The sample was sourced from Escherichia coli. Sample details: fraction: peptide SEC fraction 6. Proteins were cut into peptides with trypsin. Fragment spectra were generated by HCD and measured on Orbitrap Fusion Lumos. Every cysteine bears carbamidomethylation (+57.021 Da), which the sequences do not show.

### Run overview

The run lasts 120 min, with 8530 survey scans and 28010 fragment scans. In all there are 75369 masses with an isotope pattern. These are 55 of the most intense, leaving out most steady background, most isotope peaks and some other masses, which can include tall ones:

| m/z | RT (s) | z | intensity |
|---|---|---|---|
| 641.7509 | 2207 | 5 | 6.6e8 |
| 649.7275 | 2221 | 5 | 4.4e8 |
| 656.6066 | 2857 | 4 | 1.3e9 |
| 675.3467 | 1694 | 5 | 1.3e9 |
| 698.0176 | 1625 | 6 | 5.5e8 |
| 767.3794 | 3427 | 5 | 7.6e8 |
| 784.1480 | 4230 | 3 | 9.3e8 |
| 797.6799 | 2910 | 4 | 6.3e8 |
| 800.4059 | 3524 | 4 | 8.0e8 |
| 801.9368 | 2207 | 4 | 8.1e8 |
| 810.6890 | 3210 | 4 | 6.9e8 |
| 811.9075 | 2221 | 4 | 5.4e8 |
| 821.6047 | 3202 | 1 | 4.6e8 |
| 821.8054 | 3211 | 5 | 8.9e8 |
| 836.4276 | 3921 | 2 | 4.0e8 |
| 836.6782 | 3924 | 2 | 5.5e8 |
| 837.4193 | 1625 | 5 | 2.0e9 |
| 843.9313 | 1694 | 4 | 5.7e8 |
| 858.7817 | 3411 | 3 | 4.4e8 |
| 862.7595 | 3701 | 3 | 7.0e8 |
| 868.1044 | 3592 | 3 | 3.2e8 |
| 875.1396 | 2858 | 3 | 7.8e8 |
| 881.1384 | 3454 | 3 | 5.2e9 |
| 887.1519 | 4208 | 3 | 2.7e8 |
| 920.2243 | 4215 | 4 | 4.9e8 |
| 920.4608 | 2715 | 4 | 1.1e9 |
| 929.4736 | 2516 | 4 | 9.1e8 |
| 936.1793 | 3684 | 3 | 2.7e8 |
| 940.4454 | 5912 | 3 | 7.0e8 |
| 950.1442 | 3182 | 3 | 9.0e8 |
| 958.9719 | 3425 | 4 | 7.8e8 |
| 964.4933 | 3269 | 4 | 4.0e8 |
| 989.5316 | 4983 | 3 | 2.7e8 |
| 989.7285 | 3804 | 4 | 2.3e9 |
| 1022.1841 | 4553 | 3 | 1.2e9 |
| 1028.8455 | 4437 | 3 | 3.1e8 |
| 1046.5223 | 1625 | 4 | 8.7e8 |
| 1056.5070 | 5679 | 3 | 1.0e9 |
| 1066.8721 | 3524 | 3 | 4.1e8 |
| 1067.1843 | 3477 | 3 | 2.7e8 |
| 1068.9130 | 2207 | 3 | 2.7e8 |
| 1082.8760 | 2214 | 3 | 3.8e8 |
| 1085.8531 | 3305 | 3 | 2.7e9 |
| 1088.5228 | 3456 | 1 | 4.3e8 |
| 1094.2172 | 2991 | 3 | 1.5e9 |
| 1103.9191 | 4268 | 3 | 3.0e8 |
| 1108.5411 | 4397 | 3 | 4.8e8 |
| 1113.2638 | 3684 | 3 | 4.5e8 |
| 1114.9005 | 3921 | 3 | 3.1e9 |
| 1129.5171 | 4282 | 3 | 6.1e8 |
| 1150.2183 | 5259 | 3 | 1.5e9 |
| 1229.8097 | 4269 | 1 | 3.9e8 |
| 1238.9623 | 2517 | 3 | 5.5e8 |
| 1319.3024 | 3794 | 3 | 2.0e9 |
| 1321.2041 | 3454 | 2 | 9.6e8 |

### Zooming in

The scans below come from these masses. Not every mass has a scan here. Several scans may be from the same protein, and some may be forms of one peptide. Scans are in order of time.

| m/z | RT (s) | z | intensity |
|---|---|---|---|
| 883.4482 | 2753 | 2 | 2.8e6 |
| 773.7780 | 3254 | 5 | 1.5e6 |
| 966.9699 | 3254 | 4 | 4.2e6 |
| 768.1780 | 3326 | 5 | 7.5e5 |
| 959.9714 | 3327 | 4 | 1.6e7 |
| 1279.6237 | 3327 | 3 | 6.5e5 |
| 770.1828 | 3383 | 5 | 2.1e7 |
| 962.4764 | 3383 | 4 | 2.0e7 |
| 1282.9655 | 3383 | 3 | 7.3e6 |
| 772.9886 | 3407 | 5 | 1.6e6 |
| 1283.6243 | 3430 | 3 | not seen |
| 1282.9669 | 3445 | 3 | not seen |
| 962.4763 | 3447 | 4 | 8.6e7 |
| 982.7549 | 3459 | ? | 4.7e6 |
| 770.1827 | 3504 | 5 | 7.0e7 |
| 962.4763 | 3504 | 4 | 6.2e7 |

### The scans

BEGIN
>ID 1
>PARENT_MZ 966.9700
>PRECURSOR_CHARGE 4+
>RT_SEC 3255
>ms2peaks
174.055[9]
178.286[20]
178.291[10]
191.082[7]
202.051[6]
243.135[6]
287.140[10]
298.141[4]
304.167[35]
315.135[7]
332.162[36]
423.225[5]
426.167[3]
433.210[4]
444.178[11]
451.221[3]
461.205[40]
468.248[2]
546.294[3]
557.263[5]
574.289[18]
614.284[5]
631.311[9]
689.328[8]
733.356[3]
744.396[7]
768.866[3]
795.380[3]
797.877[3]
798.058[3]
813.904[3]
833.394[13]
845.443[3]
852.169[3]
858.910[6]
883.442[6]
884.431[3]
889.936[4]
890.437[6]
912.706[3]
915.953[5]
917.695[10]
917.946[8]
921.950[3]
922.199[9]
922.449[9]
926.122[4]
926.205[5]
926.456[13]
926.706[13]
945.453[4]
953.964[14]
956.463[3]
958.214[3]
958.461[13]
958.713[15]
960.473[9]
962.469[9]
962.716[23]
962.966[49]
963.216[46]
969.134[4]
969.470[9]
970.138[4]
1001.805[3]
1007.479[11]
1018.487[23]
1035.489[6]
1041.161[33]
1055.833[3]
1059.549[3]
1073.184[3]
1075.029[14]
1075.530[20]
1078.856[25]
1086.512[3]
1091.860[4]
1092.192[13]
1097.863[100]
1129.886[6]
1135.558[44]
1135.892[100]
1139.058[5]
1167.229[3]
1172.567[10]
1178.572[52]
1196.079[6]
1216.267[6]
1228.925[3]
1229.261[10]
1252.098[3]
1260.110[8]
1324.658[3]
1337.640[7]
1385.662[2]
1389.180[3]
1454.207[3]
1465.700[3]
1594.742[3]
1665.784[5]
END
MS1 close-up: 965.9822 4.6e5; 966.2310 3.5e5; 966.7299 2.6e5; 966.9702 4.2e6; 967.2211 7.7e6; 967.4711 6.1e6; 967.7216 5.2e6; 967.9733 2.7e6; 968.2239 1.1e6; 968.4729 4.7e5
Proposed sequence: W[+31.9898]LELGLTDEEKQNQLEQLAEQYDELKHEFEK, probability 0.90
Source protein: DNA-directed RNA polymerase subunit beta (rpoB, P0A8V4)
Identified fragments:
ion	m/z
a1	191.08
internal LE	243.14
a2	304.17
b2	332.16
y3	423.23
a3	433.21
b3	461.21
a4	546.29
b4	574.29
b5	631.31
y5	689.33
y11(2+)	733.36
b6	744.40
y12(2+)	797.88
y13(2+)	833.39
b7	845.44
b14(2+)	858.91
y14(2+)	889.94
y14(2+) M+1	890.44
y22(3+)	926.12
y15-NH3(2+)	945.45
y15(2+)	953.96
b8	960.47
precursor-H2O(4+)	962.47
precursor-NH3(4+)	962.72
precursor-NH3(4+) M+1	962.97
precursor-NH3(4+) M+2	963.22
y23(3+)	969.13
y23(3+) M+1	969.47
y24(3+)	1007.48
y16(2+)	1018.49
b17-NH3(2+)	1035.49
y25(3+)	1041.16
y8	1059.55
y17(2+)	1075.03
y17(2+) M+1	1075.53
y26(3+)	1078.86
y27(3+)	1097.86
y28(3+)	1135.56
y28(3+) M+1	1135.89
y18(2+)	1139.06
y29(3+)	1178.57
y19(2+)	1196.08
y30(3+)	1216.27
y20(2+)	1260.11
y10	1337.64
y11	1465.70
y12	1594.74
y13	1665.78

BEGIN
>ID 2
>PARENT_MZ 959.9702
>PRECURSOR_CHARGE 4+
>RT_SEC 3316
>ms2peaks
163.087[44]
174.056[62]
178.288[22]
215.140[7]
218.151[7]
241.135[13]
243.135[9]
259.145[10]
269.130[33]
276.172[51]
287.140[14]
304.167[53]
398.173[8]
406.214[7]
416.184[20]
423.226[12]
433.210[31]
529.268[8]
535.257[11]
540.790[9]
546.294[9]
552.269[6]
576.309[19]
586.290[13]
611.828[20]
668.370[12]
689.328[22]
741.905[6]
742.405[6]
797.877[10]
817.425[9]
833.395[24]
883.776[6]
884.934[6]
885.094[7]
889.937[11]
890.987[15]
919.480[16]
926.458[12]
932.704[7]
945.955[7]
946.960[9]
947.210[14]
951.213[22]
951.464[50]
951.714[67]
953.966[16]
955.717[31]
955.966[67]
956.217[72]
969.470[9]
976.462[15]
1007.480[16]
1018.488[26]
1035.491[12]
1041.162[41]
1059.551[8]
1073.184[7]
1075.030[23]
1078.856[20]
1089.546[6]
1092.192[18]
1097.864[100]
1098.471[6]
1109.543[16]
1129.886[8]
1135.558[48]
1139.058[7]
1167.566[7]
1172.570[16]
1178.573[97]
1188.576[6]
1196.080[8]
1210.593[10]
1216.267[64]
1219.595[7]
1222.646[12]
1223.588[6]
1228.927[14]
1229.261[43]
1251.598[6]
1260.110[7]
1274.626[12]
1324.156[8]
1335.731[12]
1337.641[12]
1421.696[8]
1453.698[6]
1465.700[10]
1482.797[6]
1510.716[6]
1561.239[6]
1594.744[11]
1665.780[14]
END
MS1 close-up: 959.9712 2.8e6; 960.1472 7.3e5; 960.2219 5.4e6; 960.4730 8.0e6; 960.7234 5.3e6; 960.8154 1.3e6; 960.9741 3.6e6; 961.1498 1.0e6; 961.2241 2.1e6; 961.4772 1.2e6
Relative to scan 1, this peptide measures about 28.00 Da lighter. Recurring here: scan 1's y20(2+), y24(3+), y25(3+), y26(3+), y27(3+), y28(3+), y29(3+) and y30(3+). Shifted by that mass: that scan's b2 to 304.17, b3 to 433.21, b4 to 546.29.
Proposed sequence: W[+3.9949]LELGLTDEEKQNQLEQLAEQYDELKHEFEK, probability 0.90
Source protein: DNA-directed RNA polymerase subunit beta (rpoB, P0A8V4)
Identified fragments:
ion	m/z
a1	163.09
internal LT	215.14
internal LE	243.14
a2	276.17
b2	304.17
y3	423.23
b3	433.21
b4	546.29
y4	552.27
y5	689.33
y12(2+)	797.88
y6	817.43
y13(2+)	833.40
y14(2+)	889.94
y15(2+)	953.97
precursor-NH3(4+)	955.72
precursor-NH3(4+) M+1	955.97
precursor-NH3(4+) M+2	956.22
y24(3+)	1007.48
y16(2+)	1018.49
y25(3+)	1041.16
y8	1059.55
y17(2+)	1075.03
y26(3+)	1078.86
y27(3+)	1097.86
y28(3+)	1135.56
y18(2+)	1139.06
y29(3+)	1178.57
y19(2+)	1196.08
y30(3+)	1216.27
y20-NH3(2+)	1251.60
y20(2+)	1260.11
y21(2+)	1324.16
y10	1337.64
y11	1465.70
b25(2+)	1510.72
y25(2+)	1561.24
y12	1594.74
y13	1665.78

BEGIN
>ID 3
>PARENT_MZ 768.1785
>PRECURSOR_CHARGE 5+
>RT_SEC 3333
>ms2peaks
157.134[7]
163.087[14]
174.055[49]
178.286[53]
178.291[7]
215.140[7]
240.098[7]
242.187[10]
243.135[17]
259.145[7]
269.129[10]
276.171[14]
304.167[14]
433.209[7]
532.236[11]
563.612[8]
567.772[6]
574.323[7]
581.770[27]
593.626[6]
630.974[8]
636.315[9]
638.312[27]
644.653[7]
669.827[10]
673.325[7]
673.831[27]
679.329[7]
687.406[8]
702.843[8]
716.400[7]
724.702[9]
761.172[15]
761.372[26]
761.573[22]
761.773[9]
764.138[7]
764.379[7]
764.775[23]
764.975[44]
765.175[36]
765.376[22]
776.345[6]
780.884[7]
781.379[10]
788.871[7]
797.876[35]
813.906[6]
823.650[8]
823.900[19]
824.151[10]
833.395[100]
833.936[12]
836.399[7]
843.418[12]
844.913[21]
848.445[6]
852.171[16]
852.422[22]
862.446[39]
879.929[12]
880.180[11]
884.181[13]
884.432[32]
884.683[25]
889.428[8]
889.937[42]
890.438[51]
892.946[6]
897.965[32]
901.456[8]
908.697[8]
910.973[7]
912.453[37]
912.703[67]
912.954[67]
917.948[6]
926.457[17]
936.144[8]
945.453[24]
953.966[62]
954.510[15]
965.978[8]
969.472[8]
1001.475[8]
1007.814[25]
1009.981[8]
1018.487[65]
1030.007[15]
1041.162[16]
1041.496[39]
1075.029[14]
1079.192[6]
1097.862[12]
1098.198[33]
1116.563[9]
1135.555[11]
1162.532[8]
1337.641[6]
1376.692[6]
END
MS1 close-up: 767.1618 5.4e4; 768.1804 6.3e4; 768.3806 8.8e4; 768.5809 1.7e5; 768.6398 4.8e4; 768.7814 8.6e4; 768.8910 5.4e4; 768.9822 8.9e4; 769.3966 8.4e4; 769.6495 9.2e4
Proposed sequence: W[+3.9949]LELGLTDEEKQNQLEQLAEQYDELKHEFEK, probability 0.40
Source protein: DNA-directed RNA polymerase subunit beta (rpoB, P0A8V4), if the peptide is right
Identified fragments:
ion	m/z
a1	163.09
a2	276.17
b2	304.17
b3	433.21
y14(3+)	593.63
y15(3+)	636.32
y16(3+)	679.33
b6	716.40
precursor-NH3(5+)	764.78
precursor-NH3(5+) M+1	764.98
precursor-NH3(5+) M+2	765.18
precursor-NH3(5+) M+3	765.38
b13(2+)	780.88
b13(2+) M+1	781.38
y12-H2O(2+)	788.87
y12(2+)	797.88
y13(2+)	833.40
b14-NH3(2+)	836.40
b14(2+)	844.91
y14(2+)	889.94
y14(2+) M+1	890.44
b15-NH3(2+)	892.95
b15(2+)	901.46
y15-NH3(2+)	945.45
y15(2+)	953.97
b16(2+)	965.98
y16-NH3(2+)	1009.98
y16(2+)	1018.49
b17(2+)	1030.01
y25(3+)	1041.16
y25(3+) M+1	1041.50
y17(2+)	1075.03
y27(3+)	1097.86
y27(3+) M+1	1098.20
y28(3+)	1135.56
y10	1337.64

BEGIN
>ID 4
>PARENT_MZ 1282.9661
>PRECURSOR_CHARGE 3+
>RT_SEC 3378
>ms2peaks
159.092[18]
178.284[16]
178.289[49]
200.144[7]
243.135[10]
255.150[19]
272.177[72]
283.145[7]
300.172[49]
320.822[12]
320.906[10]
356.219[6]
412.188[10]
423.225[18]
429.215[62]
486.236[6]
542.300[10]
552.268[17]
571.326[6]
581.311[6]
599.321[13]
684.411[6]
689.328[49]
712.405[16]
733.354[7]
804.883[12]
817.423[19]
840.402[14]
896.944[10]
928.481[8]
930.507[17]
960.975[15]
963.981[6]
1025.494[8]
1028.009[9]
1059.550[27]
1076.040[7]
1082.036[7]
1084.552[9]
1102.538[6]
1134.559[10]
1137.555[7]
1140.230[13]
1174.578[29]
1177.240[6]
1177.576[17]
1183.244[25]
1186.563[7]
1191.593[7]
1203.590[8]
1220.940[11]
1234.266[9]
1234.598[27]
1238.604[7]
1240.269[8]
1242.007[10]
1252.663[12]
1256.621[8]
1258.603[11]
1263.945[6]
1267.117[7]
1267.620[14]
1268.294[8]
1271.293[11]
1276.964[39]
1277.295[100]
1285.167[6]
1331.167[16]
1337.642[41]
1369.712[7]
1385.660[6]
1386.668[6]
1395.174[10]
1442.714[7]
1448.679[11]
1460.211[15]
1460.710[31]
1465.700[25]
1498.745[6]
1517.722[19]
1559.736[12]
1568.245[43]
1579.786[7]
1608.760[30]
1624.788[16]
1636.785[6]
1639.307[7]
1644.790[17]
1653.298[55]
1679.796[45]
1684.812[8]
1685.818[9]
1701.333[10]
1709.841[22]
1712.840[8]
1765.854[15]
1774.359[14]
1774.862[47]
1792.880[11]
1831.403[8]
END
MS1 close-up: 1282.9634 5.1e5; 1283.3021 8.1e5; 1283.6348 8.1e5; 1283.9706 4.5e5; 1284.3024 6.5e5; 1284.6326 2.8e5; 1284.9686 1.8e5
Relative to scan 2, this peptide measures about 10.02 Da heavier. Shared peaks include that scan's y3, y4, y5, y6, y8, y10 and y11.
Proposed sequence: WLELGLTDEEKQNQLEQLAE[+14.0157]QYDELKHEFEK, probability 0.90
Source protein: DNA-directed RNA polymerase subunit beta (rpoB, P0A8V4)
Identified fragments:
ion	m/z
W immonium	159.09
internal LE	243.14
a2	272.18
b2	300.17
internal LEL	356.22
y3	423.23
b3	429.22
b4	542.30
y4	552.27
a5	571.33
b5-H2O	581.31
b5	599.32
a6	684.41
y5	689.33
b6	712.41
y11(2+)	733.35
y12(2+)	804.88
y6	817.42
y13(2+)	840.40
y14(2+)	896.94
b8	928.48
y7	930.51
y15(2+)	960.98
b16(2+)	963.98
y16(2+)	1025.49
b17(2+)	1028.01
y8	1059.55
b18-NH3(2+)	1076.04
y17(2+)	1082.04
b18(2+)	1084.55
y18-NH3(2+)	1137.56
y28(3+)	1140.23
y9	1174.58
y29(3+)	1183.24
b10	1186.56
b20(2+)	1191.59
y30(3+)	1220.94
y20-NH3(2+)	1258.60
y20(2+)	1267.12
y20(2+) M+1	1267.62
precursor-H2O(3+)	1276.96
precursor-NH3(3+)	1277.30
y21(2+)	1331.17
y10	1337.64
b23-H2O(2+)	1385.66
b12	1442.71
y11-NH3	1448.68
y23(2+)	1460.21
y23(2+) M+1	1460.71
y11	1465.70
y24(2+)	1517.72
y25-NH3(2+)	1559.74
y25(2+)	1568.25
b26(2+)	1579.79
y12	1608.76
y26(2+)	1624.79
b27-H2O(2+)	1639.31
y27-NH3(2+)	1644.79
y27(2+)	1653.30
y13	1679.80
b14	1684.81
b14 M+1	1685.82
y28-NH3(2+)	1701.33
y28(2+)	1709.84
b28(2+)	1712.84
y29-NH3(2+)	1765.85
y29(2+)	1774.36
y14-H2O	1774.86
y14	1792.88

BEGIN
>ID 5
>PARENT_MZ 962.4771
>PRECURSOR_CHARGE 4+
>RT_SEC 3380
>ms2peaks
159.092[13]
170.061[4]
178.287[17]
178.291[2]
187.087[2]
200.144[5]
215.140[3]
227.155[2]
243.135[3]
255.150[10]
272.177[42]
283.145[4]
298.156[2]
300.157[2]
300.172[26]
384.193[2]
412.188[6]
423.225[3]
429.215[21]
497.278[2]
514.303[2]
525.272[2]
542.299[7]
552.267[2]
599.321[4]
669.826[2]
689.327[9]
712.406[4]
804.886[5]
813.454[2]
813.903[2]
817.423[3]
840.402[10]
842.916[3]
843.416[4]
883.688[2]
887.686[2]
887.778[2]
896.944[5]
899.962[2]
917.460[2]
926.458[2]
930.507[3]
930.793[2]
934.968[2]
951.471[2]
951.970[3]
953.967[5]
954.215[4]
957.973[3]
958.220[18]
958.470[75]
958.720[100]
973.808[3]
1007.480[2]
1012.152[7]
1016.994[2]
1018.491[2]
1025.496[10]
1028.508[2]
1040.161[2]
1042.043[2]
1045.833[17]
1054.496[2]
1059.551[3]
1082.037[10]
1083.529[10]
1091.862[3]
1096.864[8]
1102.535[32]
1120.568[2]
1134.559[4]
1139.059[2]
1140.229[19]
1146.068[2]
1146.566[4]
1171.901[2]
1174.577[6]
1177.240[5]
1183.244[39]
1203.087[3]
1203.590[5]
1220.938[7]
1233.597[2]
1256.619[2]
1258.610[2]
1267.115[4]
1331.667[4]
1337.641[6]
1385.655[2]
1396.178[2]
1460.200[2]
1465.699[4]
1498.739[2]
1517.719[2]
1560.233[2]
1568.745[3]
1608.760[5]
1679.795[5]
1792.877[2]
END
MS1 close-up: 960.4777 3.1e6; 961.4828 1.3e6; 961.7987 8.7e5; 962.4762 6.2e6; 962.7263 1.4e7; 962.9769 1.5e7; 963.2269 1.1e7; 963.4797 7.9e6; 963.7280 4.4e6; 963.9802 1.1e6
The same neutral mass as scan 4, in a different charge state and at about the same time. Recurring here: scan 4's y16(2+), y17(2+), y20(2+), y23(2+), y24(2+), y28(3+), y29(3+) and y30(3+).
Proposed sequence: WLELGLTDEEKQNQLEQLAE[+14.0157]QYDELKHEFEK, probability 0.90
Source protein: DNA-directed RNA polymerase subunit beta (rpoB, P0A8V4)
Identified fragments:
ion	m/z
W immonium	159.09
internal LT	215.14
internal LE	243.14
a2	272.18
internal ELG	300.16
b2	300.17
y3	423.23
b3	429.22
a4	514.30
b4	542.30
y4	552.27
b5	599.32
y5	689.33
b6	712.41
y12(2+)	804.89
b7	813.45
y6	817.42
y13(2+)	840.40
b14(2+)	842.92
b14(2+) M+1	843.42
y29(4+)	887.69
y21(3+)	887.78
y14(2+)	896.94
y7	930.51
y22(3+)	930.79
y15-H2O(2+)	951.97
precursor-H2O(4+)	957.97
precursor-NH3(4+)	958.22
precursor-NH3(4+) M+1	958.47
precursor-NH3(4+) M+2	958.72
y23(3+)	973.81
y24(3+)	1012.15
y16(2+)	1025.50
y25(3+)	1045.83
y8	1059.55
y17(2+)	1082.04
y26(3+)	1083.53
y27(3+)	1102.54
y28(3+)	1140.23
y18(2+)	1146.07
y18(2+) M+1	1146.57
y9	1174.58
y29(3+)	1183.24
y19(2+)	1203.09
y19(2+) M+1	1203.59
y30(3+)	1220.94
y20-NH3(2+)	1258.61
y20(2+)	1267.12
y10	1337.64
y23(2+)	1460.20
y11	1465.70
y24(2+)	1517.72
y12	1608.76
y13	1679.80
y14	1792.88

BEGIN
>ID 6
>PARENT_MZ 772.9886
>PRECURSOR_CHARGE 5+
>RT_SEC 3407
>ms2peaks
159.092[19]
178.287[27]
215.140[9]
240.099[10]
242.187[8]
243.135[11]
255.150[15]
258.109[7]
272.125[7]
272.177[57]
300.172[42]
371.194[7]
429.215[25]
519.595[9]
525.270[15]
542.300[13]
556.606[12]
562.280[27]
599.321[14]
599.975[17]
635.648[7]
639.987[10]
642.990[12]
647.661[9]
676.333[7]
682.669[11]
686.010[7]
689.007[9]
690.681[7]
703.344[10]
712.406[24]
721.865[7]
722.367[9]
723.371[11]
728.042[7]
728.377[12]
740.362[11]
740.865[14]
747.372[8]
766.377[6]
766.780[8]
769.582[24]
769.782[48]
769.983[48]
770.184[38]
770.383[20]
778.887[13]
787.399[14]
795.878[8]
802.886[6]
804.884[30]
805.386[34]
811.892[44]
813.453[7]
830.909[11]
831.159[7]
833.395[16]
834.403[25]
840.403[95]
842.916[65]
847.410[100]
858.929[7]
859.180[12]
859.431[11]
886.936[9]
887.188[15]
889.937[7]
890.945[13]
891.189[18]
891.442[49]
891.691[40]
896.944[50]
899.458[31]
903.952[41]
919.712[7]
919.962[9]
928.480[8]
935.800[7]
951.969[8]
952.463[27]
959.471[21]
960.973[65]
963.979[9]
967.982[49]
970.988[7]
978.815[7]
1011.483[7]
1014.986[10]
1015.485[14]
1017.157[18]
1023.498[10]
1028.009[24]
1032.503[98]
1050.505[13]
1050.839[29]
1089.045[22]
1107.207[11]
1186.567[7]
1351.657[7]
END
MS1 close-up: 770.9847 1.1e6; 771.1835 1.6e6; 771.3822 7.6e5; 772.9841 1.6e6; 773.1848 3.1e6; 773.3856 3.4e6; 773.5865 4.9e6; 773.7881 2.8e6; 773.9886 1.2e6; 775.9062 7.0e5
Proposed sequence: WLELGLTDEEKQNQLEQLAE[+14.0157]QYDELKHEFE[+14.0157]K, probability 0.35; else WLELGLTDEEKQNQLEQLAE[+14.0157]QYDELKHE[+14.0157]FEK, probability 0.35; else WLELGLTDEEKQNQLE[+14.0157]QLAEQYDELKHE[+14.0157]FEK, probability 0.05; else WLELGLTDEEKQNQLE[+14.0157]QLAEQYDELKHEFE[+14.0157]K, probability 0.05
Positional isomers that this scan does not fully resolve.
Source protein: DNA-directed RNA polymerase subunit beta (rpoB, P0A8V4), if the peptide is right
Identified fragments, assuming the first:
ion	m/z
W immonium	159.09
internal LT	215.14
internal EQ-H2O	240.10
internal LK	242.19
internal LE	243.14
internal EQ	258.11
internal E[+14.0157]Q	272.13
a2	272.18
b2	300.17
internal QLE	371.19
b3	429.22
b4	542.30
b5	599.32
y10(2+)	676.33
y5	703.34
b6	712.41
b12(2+)	721.87
b12(2+) M+1	722.37
y11(2+)	740.36
y11(2+) M+1	740.87
precursor-NH3(5+)	769.58
precursor-NH3(5+) M+1	769.78
precursor-NH3(5+) M+2	769.98
precursor-NH3(5+) M+3	770.18
b13(2+)	778.89
y12-H2O(2+)	802.89
y12(2+)	811.89
b7	813.45
b14-NH3(2+)	834.40
b14(2+)	842.92
y13(2+)	847.41
b15-NH3(2+)	890.95
b15(2+)	899.46
y14(2+)	903.95
b8	928.48
y15-NH3(2+)	959.47
b16(2+)	963.98
y15(2+)	967.98
y16-H2O(2+)	1023.50
b17(2+)	1028.01
y16(2+)	1032.50
y25(3+)	1050.51
y25(3+) M+1	1050.84
y17(2+)	1089.05
y27(3+)	1107.21
b10	1186.57
y10	1351.66

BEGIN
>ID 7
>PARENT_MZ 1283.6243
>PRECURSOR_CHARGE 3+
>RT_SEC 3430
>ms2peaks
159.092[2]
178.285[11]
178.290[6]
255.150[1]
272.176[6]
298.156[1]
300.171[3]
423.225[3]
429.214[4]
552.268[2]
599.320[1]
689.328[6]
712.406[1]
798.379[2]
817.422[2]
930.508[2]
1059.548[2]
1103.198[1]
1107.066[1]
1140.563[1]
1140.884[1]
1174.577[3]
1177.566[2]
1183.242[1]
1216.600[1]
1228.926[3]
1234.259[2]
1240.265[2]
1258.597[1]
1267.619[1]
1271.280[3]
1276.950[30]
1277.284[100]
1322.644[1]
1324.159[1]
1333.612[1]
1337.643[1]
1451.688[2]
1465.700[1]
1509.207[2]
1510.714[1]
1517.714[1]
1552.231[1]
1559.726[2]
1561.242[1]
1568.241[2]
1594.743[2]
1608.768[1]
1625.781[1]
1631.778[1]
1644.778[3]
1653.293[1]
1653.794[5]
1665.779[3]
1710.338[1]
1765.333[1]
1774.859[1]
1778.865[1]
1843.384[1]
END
Proposed sequence: none found

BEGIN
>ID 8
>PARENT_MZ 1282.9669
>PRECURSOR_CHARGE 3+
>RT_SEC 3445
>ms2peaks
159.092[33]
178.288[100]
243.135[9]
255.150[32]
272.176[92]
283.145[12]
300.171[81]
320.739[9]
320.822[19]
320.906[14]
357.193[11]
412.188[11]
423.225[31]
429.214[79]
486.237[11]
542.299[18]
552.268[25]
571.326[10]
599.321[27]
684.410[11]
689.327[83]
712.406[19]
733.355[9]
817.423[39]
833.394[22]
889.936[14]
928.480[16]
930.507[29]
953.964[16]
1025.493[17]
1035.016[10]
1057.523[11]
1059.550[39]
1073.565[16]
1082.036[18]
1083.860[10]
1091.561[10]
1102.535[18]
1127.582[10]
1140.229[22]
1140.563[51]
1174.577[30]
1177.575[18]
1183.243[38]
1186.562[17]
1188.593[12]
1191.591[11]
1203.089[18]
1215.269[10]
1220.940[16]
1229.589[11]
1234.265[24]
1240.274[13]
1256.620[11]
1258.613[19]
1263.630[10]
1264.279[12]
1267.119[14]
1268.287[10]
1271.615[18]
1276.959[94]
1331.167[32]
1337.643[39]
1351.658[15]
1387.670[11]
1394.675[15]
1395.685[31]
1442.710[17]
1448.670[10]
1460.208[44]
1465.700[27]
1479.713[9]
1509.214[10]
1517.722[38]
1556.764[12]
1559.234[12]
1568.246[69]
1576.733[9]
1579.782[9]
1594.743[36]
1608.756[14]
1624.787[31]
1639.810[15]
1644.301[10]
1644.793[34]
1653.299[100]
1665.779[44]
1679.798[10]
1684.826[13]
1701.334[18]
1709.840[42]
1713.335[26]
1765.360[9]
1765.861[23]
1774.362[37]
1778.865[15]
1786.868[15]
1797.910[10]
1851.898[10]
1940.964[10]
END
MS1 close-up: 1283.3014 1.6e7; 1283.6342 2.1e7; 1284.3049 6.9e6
The same neutral mass as scan 5, at another charge. A modification may sit on another residue here, which would move the fragments between the two sites. Shared peaks include scan 5's y17(2+), y19(2+), y20(2+), y23(2+), y24(2+), y28(3+), y29(3+) and y30(3+).
Proposed sequence: WLELGLTDEEKQNQLE[+14.0157]QLAEQYDELKHEFEK, probability 0.90
Source protein: DNA-directed RNA polymerase subunit beta (rpoB, P0A8V4)
Identified fragments:
ion	m/z
W immonium	159.09
internal LE	243.14
a2	272.18
b2	300.17
y3	423.23
b3	429.21
b4	542.30
y4	552.27
a5	571.33
b5	599.32
a6	684.41
y5	689.33
b6	712.41
y11(2+)	733.36
y6	817.42
y13(2+)	833.39
y14(2+)	889.94
b8	928.48
y7	930.51
y15(2+)	953.96
y16(2+)	1025.49
b17(2+)	1035.02
b9	1057.52
y8	1059.55
y17(2+)	1082.04
b18(2+)	1091.56
y28(3+)	1140.23
y28(3+) M+1	1140.56
y9	1174.58
y29(3+)	1183.24
b10	1186.56
b20(2+)	1191.59
y19(2+)	1203.09
y30(3+)	1220.94
y20-NH3(2+)	1258.61
y20(2+)	1267.12
precursor-H2O(3+)	1276.96
y21(2+)	1331.17
y10	1337.64
b23(2+)	1394.68
y22(2+)	1395.69
b12	1442.71
y11-NH3	1448.67
y23(2+)	1460.21
y11	1465.70
y24-NH3(2+)	1509.21
y24(2+)	1517.72
b13	1556.76
y25-H2O(2+)	1559.23
y25(2+)	1568.25
y12-H2O	1576.73
b26(2+)	1579.78
y12	1594.74
y26(2+)	1624.79
b27-NH3(2+)	1639.81
y27-H2O(2+)	1644.30
y27-NH3(2+)	1644.79
y27(2+)	1653.30
y13	1665.78
b14	1684.83
y28-NH3(2+)	1701.33
y28(2+)	1709.84
y29-H2O(2+)	1765.36
y29-NH3(2+)	1765.86
y29(2+)	1774.36
y14	1778.87
b15	1797.91
b16	1940.96

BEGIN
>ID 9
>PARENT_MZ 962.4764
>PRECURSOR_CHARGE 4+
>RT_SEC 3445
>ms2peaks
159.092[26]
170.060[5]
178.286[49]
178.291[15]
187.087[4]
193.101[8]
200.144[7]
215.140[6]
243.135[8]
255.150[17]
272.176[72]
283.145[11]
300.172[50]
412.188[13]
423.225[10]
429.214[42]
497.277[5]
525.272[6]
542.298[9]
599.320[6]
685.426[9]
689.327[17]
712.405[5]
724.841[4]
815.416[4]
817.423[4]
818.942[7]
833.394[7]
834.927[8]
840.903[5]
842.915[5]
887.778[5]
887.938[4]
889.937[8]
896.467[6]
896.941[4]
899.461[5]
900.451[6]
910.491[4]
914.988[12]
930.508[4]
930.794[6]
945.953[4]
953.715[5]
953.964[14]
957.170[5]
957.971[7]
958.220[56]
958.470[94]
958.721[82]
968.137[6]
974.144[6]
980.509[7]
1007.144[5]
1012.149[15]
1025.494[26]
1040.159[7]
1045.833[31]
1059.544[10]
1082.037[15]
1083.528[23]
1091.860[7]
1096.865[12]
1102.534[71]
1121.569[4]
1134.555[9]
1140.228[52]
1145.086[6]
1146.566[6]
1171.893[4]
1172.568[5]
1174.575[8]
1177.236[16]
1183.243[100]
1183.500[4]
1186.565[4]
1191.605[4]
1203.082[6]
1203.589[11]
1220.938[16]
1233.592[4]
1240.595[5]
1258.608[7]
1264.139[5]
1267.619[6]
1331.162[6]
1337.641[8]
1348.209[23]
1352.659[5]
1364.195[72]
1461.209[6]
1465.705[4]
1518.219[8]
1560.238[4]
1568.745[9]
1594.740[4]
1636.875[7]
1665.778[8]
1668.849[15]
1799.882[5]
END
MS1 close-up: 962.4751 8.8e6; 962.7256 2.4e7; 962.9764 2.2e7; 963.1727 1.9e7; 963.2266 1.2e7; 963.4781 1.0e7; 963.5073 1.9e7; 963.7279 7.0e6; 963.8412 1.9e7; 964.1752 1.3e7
The same neutral mass as scan 4, at another charge. A modification may sit on another residue here, which would move the fragments between the two sites. The peaks in common include that scan's y10, y11, y16(2+), y17(2+), y21(2+), y28(3+), y29(3+) and y30(3+).
Proposed sequence: WLELGLTDEEKQNQLE[+14.0157]QLAEQYDELKHEFEK, probability 0.90
Source protein: DNA-directed RNA polymerase subunit beta (rpoB, P0A8V4)
Identified fragments:
ion	m/z
W immonium	159.09
internal LT	215.14
internal LE	243.14
a2	272.18
b2	300.17
y3	423.23
b3	429.21
b4	542.30
b5	599.32
y5	689.33
b6	712.41
y11-NH3(2+)	724.84
y6	817.42
y13(2+)	833.39
b14(2+)	842.92
y21(3+)	887.78
y14(2+)	889.94
b15(2+)	899.46
y7	930.51
y22(3+)	930.79
y15(2+)	953.96
precursor-H2O(4+)	957.97
precursor-NH3(4+)	958.22
precursor-NH3(4+) M+1	958.47
precursor-NH3(4+) M+2	958.72
y24(3+)	1012.15
y16(2+)	1025.49
y25(3+)	1045.83
y8	1059.54
y17(2+)	1082.04
y26(3+)	1083.53
y27(3+)	1102.53
y28(3+)	1140.23
y9	1174.58
y29(3+)	1183.24
b10	1186.57
b20(2+)	1191.61
y19(2+)	1203.08
y19(2+) M+1	1203.59
y30(3+)	1220.94
y20-NH3(2+)	1258.61
y21(2+)	1331.16
y10	1337.64
y11	1465.71
y12	1594.74
y13	1665.78

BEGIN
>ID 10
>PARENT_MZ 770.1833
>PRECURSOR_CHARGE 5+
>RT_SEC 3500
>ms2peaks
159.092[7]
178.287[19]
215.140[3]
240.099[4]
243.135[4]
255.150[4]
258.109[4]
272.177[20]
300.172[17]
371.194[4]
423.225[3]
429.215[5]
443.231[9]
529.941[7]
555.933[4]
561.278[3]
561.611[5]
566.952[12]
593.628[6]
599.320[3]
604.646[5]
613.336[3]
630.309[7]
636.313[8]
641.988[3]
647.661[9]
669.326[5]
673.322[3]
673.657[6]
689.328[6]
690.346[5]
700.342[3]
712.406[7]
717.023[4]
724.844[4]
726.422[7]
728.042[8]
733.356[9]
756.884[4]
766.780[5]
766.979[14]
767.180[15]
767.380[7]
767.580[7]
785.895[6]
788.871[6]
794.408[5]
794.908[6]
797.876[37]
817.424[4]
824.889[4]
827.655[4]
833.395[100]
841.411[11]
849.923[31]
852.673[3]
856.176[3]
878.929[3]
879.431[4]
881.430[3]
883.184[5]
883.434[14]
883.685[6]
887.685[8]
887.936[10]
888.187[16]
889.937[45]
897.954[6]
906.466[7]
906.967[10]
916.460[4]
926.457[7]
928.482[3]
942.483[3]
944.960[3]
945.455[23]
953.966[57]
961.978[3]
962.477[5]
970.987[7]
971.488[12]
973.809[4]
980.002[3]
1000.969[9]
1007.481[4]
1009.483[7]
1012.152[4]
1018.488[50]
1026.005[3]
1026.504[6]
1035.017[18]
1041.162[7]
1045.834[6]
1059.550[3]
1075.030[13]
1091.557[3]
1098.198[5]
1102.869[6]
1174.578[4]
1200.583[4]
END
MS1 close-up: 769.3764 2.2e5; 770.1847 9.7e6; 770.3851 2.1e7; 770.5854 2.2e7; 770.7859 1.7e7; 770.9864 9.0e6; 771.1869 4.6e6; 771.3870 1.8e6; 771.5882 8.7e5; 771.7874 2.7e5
Proposed sequence: no reliable match

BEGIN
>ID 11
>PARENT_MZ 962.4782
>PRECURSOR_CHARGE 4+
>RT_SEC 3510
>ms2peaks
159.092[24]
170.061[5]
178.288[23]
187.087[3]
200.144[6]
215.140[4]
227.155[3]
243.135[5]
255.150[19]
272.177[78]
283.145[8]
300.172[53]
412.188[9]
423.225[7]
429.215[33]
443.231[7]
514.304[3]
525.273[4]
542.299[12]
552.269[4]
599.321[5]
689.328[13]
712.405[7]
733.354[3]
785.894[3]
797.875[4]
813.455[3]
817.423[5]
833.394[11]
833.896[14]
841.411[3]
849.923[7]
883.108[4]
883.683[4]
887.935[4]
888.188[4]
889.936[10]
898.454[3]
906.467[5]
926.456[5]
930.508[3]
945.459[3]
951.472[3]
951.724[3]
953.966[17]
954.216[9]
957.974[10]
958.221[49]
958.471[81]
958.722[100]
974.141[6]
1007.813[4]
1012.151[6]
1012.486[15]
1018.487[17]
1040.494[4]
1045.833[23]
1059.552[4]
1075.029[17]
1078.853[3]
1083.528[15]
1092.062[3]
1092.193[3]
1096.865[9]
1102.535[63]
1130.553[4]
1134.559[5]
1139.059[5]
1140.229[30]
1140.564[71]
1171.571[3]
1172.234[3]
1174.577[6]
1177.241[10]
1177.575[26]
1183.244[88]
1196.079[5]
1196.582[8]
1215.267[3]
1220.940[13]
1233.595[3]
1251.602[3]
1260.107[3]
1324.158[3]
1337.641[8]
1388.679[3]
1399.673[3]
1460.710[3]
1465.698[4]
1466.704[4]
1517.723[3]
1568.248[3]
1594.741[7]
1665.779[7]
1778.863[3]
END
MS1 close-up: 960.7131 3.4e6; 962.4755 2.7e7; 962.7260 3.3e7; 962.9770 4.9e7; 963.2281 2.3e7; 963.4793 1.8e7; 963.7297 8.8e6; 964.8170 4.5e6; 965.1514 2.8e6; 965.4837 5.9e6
Same precursor as scan 5, but 2 min later. A modification may sit on another residue here, which would move the fragments between the two sites. Recurring here: scan 5's y24(2+), y24(3+), y25(3+), y26(3+), y27(3+), y28(3+), y29(3+) and y30(3+).
Proposed sequence: WLELGLTDE[+14.0157]EKQNQLEQLAEQYDELKHEFEK, probability 0.50; else WLELGLTD[+14.0157]EEKQNQLEQLAEQYDELKHEFEK, probability 0.20; else WLELGLTDEE[+14.0157]KQNQLEQLAEQYDELKHEFEK, probability 0.15
Positional isomers that this scan does not fully resolve.
Source protein: DNA-directed RNA polymerase subunit beta (rpoB, P0A8V4)
Identified fragments, assuming the first:
ion	m/z
W immonium	159.09
internal LT	215.14
internal LE	243.14
a2	272.18
b2	300.17
y3	423.23
b3	429.22
a4	514.30
b4	542.30
y4	552.27
b5	599.32
y5	689.33
b6	712.41
y11(2+)	733.35
b13(2+)	785.89
y12(2+)	797.88
b7	813.46
y6	817.42
y13(2+)	833.39
y13(2+) M+1	833.90
b14-NH3(2+)	841.41
b14(2+)	849.92
y21(3+)	883.11
y14(2+)	889.94
b15(2+)	906.47
y7	930.51
y15-NH3(2+)	945.46
y15(2+)	953.97
precursor-H2O(4+)	957.97
precursor-NH3(4+)	958.22
precursor-NH3(4+) M+1	958.47
precursor-NH3(4+) M+2	958.72
y24(3+)	1012.15
y24(3+) M+1	1012.49
y16(2+)	1018.49
y25(3+)	1045.83
y8	1059.55
y17(2+)	1075.03
y26(3+)	1083.53
y27(3+)	1102.54
y18-NH3(2+)	1130.55
y18(2+)	1139.06
y28(3+)	1140.23
y28(3+) M+1	1140.56
y9	1174.58
y29(3+)	1183.24
y19(2+)	1196.08
y19(2+) M+1	1196.58
y30(3+)	1220.94
y20-NH3(2+)	1251.60
y20(2+)	1260.11
y21(2+)	1324.16
y10	1337.64
y22(2+)	1388.68
y11	1465.70
y11 M+1	1466.70
y24(2+)	1517.72
y25(2+)	1568.25
y12	1594.74
y13	1665.78
y14	1778.86

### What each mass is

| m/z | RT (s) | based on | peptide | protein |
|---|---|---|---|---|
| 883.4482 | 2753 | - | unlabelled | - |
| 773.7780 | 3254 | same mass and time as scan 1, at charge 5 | W[+31.9898]LELGLTDEEKQNQLEQLAEQYDELKHEFEK | rpoB |
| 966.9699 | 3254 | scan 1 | W[+31.9898]LELGLTDEEKQNQLEQLAEQYDELKHEFEK | rpoB |
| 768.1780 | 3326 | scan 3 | W[+3.9949]LELGLTDEEKQNQLEQLAEQYDELKHEFEK (only a guess) | rpoB, if the peptide is right |
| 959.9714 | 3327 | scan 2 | W[+3.9949]LELGLTDEEKQNQLEQLAEQYDELKHEFEK | rpoB |
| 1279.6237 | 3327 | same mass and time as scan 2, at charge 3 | W[+3.9949]LELGLTDEEKQNQLEQLAEQYDELKHEFEK | rpoB |
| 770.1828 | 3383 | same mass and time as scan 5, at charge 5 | WLELGLTDEEKQNQLEQLAE[+14.0157]QYDELKHEFEK | rpoB |
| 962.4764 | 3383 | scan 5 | WLELGLTDEEKQNQLEQLAE[+14.0157]QYDELKHEFEK | rpoB |
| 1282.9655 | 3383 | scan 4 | WLELGLTDEEKQNQLEQLAE[+14.0157]QYDELKHEFEK | rpoB |
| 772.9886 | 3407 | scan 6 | WLELGLTDEEKQNQLEQLAE[+14.0157]QYDELKHEFE[+14.0157]K (only a guess) | rpoB, if the peptide is right |
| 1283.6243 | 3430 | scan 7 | unlabelled | - |
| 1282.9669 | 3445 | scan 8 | WLELGLTDEEKQNQLE[+14.0157]QLAEQYDELKHEFEK | rpoB |
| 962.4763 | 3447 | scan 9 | WLELGLTDEEKQNQLE[+14.0157]QLAEQYDELKHEFEK | rpoB |
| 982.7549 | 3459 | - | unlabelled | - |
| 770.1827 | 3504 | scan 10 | unlabelled | - |
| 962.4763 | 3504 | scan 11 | WLELGLTDE[+14.0157]EKQNQLEQLAEQYDELKHEFEK (site uncertain) | rpoB |